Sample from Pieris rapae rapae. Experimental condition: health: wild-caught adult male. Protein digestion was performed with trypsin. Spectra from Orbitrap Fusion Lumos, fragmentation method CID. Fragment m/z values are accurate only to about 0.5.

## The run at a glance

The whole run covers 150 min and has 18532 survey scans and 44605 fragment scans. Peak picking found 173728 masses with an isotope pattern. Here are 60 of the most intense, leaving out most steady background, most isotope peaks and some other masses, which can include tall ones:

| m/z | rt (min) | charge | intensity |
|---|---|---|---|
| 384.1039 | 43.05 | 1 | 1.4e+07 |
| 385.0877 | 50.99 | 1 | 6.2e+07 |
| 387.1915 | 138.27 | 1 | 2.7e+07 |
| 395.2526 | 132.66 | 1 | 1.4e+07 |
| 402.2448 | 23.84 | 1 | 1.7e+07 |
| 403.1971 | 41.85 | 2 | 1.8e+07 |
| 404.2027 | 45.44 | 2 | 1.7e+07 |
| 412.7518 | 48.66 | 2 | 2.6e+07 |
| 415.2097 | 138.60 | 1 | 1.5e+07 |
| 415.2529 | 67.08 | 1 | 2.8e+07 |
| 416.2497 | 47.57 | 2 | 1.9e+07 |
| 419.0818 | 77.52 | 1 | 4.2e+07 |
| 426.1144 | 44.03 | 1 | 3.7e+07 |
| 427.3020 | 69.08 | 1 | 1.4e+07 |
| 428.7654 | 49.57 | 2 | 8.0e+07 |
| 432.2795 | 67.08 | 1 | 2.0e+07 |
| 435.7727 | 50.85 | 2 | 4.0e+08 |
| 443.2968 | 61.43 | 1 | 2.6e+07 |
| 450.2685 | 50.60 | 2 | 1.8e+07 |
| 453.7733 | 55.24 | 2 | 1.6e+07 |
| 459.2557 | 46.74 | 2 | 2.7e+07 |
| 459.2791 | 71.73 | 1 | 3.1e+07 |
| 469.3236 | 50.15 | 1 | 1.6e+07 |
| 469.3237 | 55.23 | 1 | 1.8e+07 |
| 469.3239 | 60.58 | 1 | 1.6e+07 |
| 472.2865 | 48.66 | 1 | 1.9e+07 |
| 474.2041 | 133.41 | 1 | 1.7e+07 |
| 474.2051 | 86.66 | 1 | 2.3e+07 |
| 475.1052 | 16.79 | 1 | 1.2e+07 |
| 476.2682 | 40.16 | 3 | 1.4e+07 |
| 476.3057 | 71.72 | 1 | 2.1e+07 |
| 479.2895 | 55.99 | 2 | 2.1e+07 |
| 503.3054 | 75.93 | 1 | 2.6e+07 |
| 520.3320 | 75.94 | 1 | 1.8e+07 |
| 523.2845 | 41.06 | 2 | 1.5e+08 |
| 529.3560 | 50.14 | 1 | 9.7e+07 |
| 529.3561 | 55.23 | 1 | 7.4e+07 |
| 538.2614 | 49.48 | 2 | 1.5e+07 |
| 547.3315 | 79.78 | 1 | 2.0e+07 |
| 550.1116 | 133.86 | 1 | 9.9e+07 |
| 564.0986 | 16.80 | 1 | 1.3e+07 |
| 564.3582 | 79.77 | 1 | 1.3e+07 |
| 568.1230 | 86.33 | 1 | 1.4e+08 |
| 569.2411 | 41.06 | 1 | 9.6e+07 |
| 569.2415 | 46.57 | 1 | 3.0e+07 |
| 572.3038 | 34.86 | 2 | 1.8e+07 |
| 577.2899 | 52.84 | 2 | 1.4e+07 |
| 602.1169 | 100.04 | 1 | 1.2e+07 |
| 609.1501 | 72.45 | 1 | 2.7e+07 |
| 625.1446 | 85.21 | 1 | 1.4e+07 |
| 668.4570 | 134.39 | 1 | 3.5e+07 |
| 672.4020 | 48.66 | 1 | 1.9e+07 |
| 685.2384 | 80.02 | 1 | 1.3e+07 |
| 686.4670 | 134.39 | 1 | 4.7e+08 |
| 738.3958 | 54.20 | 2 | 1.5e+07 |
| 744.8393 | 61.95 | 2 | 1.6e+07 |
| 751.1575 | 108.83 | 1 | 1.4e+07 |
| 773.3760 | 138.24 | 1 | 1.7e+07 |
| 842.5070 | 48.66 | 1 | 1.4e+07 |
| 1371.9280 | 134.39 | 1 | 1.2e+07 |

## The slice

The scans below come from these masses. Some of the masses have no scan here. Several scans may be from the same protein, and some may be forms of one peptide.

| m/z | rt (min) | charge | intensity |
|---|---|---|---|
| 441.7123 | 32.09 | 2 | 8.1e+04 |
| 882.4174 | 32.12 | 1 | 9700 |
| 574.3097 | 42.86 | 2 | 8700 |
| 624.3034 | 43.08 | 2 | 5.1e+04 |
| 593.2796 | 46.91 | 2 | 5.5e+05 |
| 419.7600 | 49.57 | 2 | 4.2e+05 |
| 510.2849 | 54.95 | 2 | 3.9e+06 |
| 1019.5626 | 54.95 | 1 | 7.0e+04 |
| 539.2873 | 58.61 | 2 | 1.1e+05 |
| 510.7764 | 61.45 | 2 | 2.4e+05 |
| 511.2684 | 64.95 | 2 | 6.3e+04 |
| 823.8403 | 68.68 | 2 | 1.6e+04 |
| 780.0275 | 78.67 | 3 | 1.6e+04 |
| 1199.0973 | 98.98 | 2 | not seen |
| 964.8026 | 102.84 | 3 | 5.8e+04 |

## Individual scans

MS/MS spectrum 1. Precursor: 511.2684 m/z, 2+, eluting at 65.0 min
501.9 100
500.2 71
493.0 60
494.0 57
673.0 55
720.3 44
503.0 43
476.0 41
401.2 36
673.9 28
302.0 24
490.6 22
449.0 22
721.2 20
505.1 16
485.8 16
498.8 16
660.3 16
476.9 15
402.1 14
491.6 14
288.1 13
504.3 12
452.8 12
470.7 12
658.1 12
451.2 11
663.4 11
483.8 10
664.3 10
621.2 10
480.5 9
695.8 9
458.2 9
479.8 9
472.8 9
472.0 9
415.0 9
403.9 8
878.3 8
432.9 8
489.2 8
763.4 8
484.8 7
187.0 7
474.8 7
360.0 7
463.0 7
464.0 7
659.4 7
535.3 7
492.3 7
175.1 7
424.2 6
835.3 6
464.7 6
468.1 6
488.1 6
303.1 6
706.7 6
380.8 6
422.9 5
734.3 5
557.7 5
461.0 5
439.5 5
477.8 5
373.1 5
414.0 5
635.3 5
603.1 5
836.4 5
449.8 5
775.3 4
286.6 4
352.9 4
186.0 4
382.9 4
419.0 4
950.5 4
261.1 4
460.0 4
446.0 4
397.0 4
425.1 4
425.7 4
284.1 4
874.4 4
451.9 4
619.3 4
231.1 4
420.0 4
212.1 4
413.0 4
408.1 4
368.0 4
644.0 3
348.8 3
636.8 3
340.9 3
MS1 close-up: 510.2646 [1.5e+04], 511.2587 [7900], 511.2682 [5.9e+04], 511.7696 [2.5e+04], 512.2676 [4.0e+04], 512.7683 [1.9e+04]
Best candidate: AN(deam)DGYVLLR [very strong]
Protein: Uncharacterized protein (A0A220K8L1, Pieris rapae) (or a close relative)
Annotation: y1+ = 175.1; b2+ = 187.0; b3-H2O+ = 284.1; y2+ = 288.1; b3+ = 302.0; b4-H2O+ = 340.9; y3+ = 401.2; y8++ = 476.0; y4+ = 500.2; parent-H2O++ = 501.9; b5-NH3+ = 505.1; b6-H2O+ = 603.1; b6+ = 621.2; y5+ = 663.4; y6+ = 720.3; y6+ iso1 = 721.2; b7+ = 734.3; y7+ = 835.3

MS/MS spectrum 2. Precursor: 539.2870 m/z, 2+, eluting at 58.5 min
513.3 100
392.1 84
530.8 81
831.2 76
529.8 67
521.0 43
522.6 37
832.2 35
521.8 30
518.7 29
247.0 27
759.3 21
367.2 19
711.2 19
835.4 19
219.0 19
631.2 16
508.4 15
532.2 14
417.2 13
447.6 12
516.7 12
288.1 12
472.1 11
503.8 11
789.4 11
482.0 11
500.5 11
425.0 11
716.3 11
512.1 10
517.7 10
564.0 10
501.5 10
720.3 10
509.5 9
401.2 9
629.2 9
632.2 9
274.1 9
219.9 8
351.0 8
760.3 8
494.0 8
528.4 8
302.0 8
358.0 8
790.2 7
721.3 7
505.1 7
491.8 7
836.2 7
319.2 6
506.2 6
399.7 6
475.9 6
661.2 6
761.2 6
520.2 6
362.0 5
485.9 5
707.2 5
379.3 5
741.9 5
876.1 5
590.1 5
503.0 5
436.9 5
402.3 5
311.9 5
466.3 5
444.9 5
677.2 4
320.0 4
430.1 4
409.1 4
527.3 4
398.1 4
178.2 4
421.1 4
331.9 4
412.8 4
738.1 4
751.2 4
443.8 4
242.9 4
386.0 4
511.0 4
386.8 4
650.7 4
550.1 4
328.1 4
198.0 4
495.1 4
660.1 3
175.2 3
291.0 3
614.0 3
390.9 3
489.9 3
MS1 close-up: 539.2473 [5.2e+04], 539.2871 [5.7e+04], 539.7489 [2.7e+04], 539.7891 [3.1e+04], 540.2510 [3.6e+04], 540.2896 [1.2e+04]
Best candidate: (cam)-ANDGYVLLR [weak]
Protein: Uncharacterized protein (A0A220K8L1, Pieris rapae) (or a close relative), if the peptide is right
Annotation: y1+ = 175.2; y2+ = 288.1; b3+ = 358.0; b4-NH3+ = 398.1; y3+ = 401.2; y4+ = 500.5; parent-H2O++ = 529.8; b6+ = 677.2; y6+ = 720.3; y7+ = 835.4; y7+ iso1 = 836.2

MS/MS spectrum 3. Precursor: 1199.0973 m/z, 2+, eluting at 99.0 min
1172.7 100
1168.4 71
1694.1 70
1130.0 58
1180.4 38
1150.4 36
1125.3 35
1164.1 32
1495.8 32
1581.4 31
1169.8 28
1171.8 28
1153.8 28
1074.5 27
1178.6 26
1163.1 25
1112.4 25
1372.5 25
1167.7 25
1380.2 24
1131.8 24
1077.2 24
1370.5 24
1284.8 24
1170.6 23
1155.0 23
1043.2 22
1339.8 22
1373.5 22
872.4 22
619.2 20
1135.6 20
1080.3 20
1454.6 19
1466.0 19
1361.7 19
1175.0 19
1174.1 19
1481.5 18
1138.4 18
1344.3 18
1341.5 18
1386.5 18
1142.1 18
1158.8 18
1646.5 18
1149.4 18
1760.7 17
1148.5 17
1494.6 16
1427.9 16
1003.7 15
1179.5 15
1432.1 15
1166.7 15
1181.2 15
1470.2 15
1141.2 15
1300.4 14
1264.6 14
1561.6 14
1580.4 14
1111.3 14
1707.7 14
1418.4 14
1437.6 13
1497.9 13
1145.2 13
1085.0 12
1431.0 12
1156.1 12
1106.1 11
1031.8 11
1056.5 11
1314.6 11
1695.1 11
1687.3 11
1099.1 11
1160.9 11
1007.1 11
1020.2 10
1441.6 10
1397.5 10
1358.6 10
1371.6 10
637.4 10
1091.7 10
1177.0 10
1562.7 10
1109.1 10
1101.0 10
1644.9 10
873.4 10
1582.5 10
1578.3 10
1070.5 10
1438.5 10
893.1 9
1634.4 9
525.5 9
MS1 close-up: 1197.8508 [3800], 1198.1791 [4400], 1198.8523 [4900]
Best candidate: TYGDTVQANYLDLAADEALVVR [strong]
Protein: alpha-glucosidase (PMACD_LOCUS2677, A0A821NLP1, Pieris macdunnoughi)
Annotation: b6-H2O+ = 619.2; b6+ = 637.4; y8+ = 872.4; y8+ iso1 = 873.4; y10+ = 1056.5; y12+ = 1284.8; b12+ = 1341.5; b13+ = 1454.6; y14+ = 1561.6; y14+ iso1 = 1562.7

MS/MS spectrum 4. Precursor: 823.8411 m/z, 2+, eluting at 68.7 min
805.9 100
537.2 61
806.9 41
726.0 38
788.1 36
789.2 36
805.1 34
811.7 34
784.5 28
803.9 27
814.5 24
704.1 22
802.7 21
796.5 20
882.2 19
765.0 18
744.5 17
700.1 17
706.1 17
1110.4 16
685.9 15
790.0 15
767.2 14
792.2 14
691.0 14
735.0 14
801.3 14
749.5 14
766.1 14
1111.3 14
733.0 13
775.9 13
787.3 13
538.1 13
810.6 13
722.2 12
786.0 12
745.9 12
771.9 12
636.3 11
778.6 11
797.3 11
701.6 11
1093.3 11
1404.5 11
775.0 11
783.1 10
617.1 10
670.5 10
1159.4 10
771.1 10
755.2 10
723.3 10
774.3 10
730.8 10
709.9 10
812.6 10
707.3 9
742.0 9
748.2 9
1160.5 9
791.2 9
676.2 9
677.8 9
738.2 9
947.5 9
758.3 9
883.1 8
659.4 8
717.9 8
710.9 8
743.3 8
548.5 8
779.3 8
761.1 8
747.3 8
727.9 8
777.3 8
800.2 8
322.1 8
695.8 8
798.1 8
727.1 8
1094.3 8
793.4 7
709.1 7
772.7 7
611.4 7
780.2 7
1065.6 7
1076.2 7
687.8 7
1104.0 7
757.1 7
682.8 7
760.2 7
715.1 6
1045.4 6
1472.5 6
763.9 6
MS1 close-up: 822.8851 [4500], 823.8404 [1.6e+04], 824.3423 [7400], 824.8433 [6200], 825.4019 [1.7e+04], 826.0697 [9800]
Best candidate: DQDENYDMVSQFR [strong]
Protein: alpha-glucosidase (PMACD_LOCUS2677, A0A821NLP1, Pieris macdunnoughi)
Annotation: y2+ = 322.1; y4+ = 537.2; y4+ iso1 = 538.1; y5+ = 636.3; b6-H2O+ = 747.3; b6+ = 765.0; y6+ = 767.2; y7+ = 882.2; y7+ iso1 = 883.1; y8+ = 1045.4; b9-NH3+ = 1093.3; b9-NH3+ iso1 = 1094.3; b9+ = 1110.4; b9+ iso1 = 1111.3; y9+ = 1159.4; y9+ iso1 = 1160.5; b12+ = 1472.5

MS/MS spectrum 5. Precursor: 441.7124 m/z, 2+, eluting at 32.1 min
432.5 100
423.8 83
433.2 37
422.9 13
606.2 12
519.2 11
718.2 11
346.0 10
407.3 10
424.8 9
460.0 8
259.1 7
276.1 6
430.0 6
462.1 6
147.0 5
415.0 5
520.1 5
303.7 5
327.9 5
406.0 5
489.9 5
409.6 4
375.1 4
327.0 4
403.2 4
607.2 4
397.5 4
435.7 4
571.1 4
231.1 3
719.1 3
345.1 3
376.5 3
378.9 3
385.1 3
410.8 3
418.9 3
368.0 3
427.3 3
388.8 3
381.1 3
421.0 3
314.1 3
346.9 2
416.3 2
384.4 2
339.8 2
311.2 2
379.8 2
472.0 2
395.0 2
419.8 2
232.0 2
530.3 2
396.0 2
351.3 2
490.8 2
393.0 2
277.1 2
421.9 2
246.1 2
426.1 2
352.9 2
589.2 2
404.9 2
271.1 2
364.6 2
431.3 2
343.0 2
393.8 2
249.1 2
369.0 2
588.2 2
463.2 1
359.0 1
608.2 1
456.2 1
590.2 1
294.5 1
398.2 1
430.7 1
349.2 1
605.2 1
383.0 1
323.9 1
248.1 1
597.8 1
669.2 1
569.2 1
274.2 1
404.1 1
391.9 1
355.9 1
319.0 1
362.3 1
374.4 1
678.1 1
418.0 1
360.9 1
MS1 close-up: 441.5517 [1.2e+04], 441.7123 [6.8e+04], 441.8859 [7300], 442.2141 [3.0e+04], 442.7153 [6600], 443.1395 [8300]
Best candidate: EFSGSVEK [strong]
Protein: Annexin (PIBRA_LOCUS4701, A0A9P0TEJ9, Pieris brassicae)
Annotation: y1+ = 147.0; y2+ = 276.1; b3-H2O+ = 346.0; y3+ = 375.1; parent-H2O++ = 432.5; y4+ = 462.1; y4+ iso1 = 463.2; y5+ = 519.2; y5+ iso1 = 520.1; y6+ = 606.2; b7-H2O+ = 718.2; b7-H2O+ iso1 = 719.1

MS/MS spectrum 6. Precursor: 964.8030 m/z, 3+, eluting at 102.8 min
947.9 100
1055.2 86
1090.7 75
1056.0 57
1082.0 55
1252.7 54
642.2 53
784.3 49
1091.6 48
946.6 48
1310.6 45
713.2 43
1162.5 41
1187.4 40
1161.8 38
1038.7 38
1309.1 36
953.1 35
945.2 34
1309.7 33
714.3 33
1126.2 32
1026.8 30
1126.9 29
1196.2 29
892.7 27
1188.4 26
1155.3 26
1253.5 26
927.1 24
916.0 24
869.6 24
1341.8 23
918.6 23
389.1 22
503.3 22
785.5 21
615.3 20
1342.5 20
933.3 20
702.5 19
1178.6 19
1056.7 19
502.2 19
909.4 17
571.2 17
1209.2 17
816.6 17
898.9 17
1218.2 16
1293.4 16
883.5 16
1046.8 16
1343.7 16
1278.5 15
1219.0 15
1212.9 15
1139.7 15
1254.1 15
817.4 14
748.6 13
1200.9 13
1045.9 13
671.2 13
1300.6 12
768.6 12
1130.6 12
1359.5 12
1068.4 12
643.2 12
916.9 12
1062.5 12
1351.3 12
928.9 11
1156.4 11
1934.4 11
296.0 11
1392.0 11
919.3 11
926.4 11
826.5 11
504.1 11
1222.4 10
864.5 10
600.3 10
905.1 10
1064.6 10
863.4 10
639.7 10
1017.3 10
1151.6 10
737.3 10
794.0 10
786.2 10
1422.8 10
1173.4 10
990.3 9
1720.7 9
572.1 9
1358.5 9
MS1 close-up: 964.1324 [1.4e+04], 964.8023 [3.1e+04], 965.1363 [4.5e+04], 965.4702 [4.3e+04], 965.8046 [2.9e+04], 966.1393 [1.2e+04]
Best candidate: ADAEALAAAGEGQWGTDESVFNSILITR [very strong]
Protein: Annexin (PIBRA_LOCUS4701, A0A9P0TEJ9, Pieris brassicae)
Annotation: y3+ = 389.1; y4+ = 502.2; b6+ = 571.2; y5+ = 615.3; b7+ = 642.2; b7+ iso1 = 643.2; b14++ = 671.2; y6+ = 702.5; b8+ = 713.2; b9+ = 784.3; b9+ iso1 = 785.5; y7+ = 816.6; b18-H2O++ = 863.4; y15++ = 869.6; b19++ = 916.0; y16++ = 933.3; y18++ = 1026.8; b21++ = 1038.7; y19++ = 1055.2; y9+ = 1062.5; y20++ = 1090.7; y21++ = 1126.2; b23-H2O++ = 1130.6; b23++ = 1139.7; b13+ = 1155.3; b13+ iso1 = 1156.4; y22++ = 1161.8; b24++ = 1196.2; y23++ = 1218.2; b25++ = 1252.7; y11+ = 1278.5; b26++ = 1309.1; b27++ = 1359.5

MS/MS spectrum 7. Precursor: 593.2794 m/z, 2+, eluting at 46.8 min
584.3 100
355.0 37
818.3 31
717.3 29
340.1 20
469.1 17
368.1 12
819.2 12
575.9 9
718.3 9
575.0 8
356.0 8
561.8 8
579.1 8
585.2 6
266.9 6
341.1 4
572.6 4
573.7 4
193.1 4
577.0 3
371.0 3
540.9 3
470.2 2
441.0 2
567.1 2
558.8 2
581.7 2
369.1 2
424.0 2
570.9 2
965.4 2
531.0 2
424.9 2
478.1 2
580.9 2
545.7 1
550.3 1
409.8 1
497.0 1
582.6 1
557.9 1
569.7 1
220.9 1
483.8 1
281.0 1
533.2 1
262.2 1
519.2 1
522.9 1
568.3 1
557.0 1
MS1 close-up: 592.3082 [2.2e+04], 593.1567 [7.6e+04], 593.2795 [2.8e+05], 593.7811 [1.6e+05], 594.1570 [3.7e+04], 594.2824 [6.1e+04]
Best candidate: (cam)-YFTPSEAASR [strong]
Protein: Uncharacterized protein (A0A220K8L1, Pieris rapae)
Annotation: a1+ = 193.1; a2+ = 340.1; b2+ = 368.1; b2+ iso1 = 369.1; a3+ = 441.0; b3+ = 469.1; b3+ iso1 = 470.2; parent-H2O++ = 584.3; y7+ = 717.3; y7+ iso1 = 718.3; y8+ = 818.3; y8+ iso1 = 819.2

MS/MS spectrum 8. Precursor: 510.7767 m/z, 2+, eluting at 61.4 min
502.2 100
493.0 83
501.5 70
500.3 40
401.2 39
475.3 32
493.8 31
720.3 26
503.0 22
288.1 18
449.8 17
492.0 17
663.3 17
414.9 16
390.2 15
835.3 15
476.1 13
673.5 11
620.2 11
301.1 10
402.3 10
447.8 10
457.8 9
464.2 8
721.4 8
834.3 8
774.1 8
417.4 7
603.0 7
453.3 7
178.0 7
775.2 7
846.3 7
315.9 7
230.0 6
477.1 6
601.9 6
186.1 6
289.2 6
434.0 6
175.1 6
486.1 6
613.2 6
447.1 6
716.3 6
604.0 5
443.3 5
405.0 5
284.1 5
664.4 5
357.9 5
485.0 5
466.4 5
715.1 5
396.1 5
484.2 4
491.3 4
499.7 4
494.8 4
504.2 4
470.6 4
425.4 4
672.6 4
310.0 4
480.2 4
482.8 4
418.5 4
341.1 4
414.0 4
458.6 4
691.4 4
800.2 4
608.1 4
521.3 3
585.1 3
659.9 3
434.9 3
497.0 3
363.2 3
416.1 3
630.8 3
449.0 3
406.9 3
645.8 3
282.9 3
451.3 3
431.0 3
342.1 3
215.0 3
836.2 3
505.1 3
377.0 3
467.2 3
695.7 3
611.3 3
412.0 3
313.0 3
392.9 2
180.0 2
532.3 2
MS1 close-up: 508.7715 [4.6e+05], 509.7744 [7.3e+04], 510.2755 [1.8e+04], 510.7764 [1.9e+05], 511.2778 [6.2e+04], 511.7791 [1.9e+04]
Relative to scan 1, the neutral mass is about 0.98 Da lighter. The peaks in common include scan 1's y1+, y2+, y3+, y4+, y5+, y6+ and y7+.
Best candidate: ANDGYVLLR [very strong]
Protein: Uncharacterized protein (A0A220K8L1, Pieris rapae) (or a close relative)
Annotation: y1+ = 175.1; b2+ = 186.1; b3-NH3+ = 284.1; y2+ = 288.1; b3+ = 301.1; b4-NH3+ = 341.1; y3+ = 401.2; y3+ iso1 = 402.3; y8++ = 475.3; y4+ = 500.3; parent-H2O++ = 501.5; b6+ = 620.2; y5+ = 663.3; y5+ iso1 = 664.4; b7-NH3+ = 716.3; y6+ = 720.3; y6+ iso1 = 721.4; y7+ = 835.3; y7+ iso1 = 836.2; b8+ = 846.3

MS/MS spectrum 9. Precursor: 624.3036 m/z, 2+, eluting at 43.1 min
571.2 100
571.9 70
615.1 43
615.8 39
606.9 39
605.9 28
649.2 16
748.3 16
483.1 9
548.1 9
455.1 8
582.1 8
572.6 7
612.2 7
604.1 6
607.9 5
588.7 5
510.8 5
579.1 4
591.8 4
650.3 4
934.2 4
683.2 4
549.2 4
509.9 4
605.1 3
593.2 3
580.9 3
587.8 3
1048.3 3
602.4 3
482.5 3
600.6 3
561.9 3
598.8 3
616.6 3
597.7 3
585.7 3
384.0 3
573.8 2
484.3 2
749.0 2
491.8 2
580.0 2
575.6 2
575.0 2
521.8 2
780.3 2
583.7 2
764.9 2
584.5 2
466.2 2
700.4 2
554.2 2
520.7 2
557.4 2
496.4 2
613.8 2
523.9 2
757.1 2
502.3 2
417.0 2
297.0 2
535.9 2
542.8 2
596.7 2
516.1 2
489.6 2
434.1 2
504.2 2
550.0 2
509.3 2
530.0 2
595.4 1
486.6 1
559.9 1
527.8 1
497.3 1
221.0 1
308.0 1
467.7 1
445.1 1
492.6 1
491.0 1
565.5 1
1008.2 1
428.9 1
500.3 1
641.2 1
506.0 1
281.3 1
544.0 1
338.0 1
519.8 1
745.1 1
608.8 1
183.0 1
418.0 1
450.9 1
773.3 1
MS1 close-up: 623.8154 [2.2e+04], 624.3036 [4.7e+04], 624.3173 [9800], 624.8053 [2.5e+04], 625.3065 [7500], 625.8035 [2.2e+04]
Best candidate: QANWVTGTQDK [strong]
Protein: alpha-glucosidase (PMACD_LOCUS2677, A0A821NLP1, Pieris macdunnoughi)
Annotation: b4-NH3+ = 483.1; b4-NH3+ iso1 = 484.3; y5+ = 548.1; y5+ iso1 = 549.2; b5-NH3+ = 582.1; parent-H2O++ = 615.1; y6+ = 649.2; y6+ iso1 = 650.3; b6-NH3+ = 683.2; b6+ = 700.4; y7+ = 748.3; y8+ = 934.2; y9+ = 1048.3

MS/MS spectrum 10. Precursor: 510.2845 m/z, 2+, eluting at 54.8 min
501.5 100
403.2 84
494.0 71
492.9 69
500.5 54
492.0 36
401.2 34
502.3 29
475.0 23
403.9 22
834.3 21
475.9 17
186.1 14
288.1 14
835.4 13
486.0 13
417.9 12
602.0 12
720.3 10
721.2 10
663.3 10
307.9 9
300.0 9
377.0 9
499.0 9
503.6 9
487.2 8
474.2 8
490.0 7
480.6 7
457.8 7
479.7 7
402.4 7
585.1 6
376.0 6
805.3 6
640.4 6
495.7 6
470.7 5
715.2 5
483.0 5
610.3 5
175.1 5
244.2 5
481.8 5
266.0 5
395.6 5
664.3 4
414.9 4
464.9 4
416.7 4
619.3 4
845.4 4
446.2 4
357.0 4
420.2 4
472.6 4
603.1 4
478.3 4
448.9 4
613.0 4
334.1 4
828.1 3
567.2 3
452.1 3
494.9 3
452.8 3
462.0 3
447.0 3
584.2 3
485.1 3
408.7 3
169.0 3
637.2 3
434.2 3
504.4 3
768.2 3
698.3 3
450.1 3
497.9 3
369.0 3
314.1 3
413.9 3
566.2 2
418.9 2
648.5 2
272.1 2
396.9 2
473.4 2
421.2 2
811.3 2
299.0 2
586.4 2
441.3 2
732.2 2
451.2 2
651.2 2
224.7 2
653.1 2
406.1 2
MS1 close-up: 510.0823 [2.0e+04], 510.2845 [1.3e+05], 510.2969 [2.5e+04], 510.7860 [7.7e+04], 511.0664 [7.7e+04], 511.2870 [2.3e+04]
Best candidate: ANNGYVLLR [very strong]
Protein: Uncharacterized protein (A0A220K8L1, Pieris rapae)
Annotation: b2-NH3+ = 169.0; y1+ = 175.1; b2+ = 186.1; a3+ = 272.1; y2+ = 288.1; b3+ = 300.0; b4+ = 357.0; y3+ = 401.2; y3+ iso1 = 402.4; y7++ = 417.9; y8++ = 475.0; parent-H2O++ = 501.5; y5+ = 663.3; y5+ iso1 = 664.3; b7-NH3+ = 715.2; y6+ = 720.3; b7+ = 732.2; y7+ = 834.3; y7+ iso1 = 835.4; b8+ = 845.4

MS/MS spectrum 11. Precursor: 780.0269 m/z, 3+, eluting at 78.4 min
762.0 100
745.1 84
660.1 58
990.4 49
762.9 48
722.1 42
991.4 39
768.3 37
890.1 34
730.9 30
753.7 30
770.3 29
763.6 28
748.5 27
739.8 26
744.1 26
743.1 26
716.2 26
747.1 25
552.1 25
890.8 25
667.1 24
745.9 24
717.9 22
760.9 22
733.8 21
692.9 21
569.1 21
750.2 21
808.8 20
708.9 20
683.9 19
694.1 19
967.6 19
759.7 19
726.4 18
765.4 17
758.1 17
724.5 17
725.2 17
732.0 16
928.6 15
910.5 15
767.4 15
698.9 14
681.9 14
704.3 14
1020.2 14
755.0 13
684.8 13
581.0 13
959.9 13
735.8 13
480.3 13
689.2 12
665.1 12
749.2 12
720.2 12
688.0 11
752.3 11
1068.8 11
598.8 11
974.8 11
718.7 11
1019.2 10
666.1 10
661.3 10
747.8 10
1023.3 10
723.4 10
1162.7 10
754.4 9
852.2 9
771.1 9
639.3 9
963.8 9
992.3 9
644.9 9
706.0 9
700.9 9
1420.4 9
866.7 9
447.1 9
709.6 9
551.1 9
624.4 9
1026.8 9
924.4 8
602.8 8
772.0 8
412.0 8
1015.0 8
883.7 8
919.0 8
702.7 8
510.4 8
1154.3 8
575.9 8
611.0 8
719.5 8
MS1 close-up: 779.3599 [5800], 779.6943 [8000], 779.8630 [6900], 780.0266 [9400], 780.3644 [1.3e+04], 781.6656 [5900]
Best candidate: C(cam)TPTVYPAEPFDPASDAETLR picked at isotope +1 [weak]
Protein: Annexin (PIBRA_LOCUS4701, A0A9P0TEJ9, Pieris brassicae), if the peptide is right
Annotation: y11++ = 611.0; y12++ = 660.1; y6+ = 704.3; b6+ = 722.1; y13++ = 724.5; y14++ = 759.7; y16++ or b8+ = 890.1; b17++ = 910.5; b18++ = 974.8; y18++ = 990.4; b9+ = 1019.2

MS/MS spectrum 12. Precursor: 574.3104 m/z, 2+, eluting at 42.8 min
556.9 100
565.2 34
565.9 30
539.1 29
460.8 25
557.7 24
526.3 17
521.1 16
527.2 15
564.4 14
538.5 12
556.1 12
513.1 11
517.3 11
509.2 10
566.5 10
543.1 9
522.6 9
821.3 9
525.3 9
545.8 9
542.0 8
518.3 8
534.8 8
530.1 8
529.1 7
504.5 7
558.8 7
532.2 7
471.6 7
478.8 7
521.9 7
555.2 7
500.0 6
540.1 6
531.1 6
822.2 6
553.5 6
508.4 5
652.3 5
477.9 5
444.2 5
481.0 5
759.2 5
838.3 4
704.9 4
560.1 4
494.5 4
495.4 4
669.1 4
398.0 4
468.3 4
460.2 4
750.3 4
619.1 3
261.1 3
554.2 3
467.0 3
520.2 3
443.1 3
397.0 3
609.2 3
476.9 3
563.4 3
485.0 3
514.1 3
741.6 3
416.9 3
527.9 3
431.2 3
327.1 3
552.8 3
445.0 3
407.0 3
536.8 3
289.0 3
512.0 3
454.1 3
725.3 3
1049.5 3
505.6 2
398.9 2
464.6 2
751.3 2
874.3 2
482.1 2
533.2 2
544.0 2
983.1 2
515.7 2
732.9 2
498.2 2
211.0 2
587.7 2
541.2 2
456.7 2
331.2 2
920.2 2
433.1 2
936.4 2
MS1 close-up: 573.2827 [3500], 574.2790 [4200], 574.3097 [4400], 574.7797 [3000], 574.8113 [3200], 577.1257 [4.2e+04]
Best candidate: AGVVAMTQTAAK [weak]
Protein: (3R)-3-hydroxyacyl-CoA dehydrogenase (PIBRA_LOCUS11180, A0A9P0TNQ0, Pieris brassicae), if the peptide is right
Annotation: y3+ = 289.0; b4+ = 327.1; y9++ = 460.8; y11++ = 539.1; parent-H2O++ = 565.2; y7+ = 750.3; y8+ = 821.3; y8+ iso1 = 822.2

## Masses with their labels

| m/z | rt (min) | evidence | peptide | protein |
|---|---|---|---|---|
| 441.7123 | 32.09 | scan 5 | EFSGSVEK | Annexin (A0A9P0TEJ9) |
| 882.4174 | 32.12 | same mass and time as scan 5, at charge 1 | EFSGSVEK | Annexin (A0A9P0TEJ9) |
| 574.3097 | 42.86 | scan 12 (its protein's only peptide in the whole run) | AGVVAMTQTAAK (uncertain) | (3R)-3-hydroxyacyl-CoA dehydrogenase (A0A9P0TNQ0), if the peptide is right (rests on one peptide) |
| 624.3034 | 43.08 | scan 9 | QANWVTGTQDK | alpha-glucosidase (A0A821NLP1) |
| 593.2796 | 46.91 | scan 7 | (cam)-YFTPSEAASR | Uncharacterized protein (A0A220K8L1) |
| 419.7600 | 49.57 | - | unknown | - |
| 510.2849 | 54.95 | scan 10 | ANNGYVLLR | Uncharacterized protein (A0A220K8L1) |
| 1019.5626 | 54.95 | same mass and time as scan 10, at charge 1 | ANNGYVLLR | Uncharacterized protein (A0A220K8L1) |
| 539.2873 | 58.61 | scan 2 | (cam)-ANDGYVLLR (only a guess) | Uncharacterized protein (A0A220K8L1) (or a close relative), if the peptide is right |
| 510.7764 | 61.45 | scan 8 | ANDGYVLLR | Uncharacterized protein (A0A220K8L1) (or a close relative) |
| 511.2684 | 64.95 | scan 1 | AN(deam)DGYVLLR | Uncharacterized protein (A0A220K8L1) (or a close relative) |
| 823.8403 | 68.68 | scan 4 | DQDENYDMVSQFR | alpha-glucosidase (A0A821NLP1) |
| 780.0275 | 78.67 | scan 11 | C(cam)TPTVYPAEPFDPASDAETLR picked at isotope +1 (only a guess) | Annexin (A0A9P0TEJ9), if the peptide is right |
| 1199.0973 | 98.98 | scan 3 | TYGDTVQANYLDLAADEALVVR | alpha-glucosidase (A0A821NLP1) |
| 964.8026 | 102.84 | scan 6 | ADAEALAAAGEGQWGTDESVFNSILITR | Annexin (A0A9P0TEJ9) |

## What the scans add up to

- Scans 1, 7, 8 and 10: 3 peptides of Uncharacterized protein (A0A220K8L1, Pieris rapae). These scans cover residues 205-214 and 229-237 of its 256 residues. 1 of the peptides could also come from a close relative. Scan 2 may belong here too.
- Scans 3, 4 and 9: 3 peptides of alpha-glucosidase (PMACD_LOCUS2677, A0A821NLP1, Pieris macdunnoughi). These scans cover residues 275-287, 363-373 and 563-584 of its 587 residues.
- Scans 5 and 6: 2 peptides of Annexin (PIBRA_LOCUS4701, A0A9P0TEJ9, Pieris brassicae). These scans cover residues 196-223 and 250-257 of its 339 residues. Scan 11 may belong here too.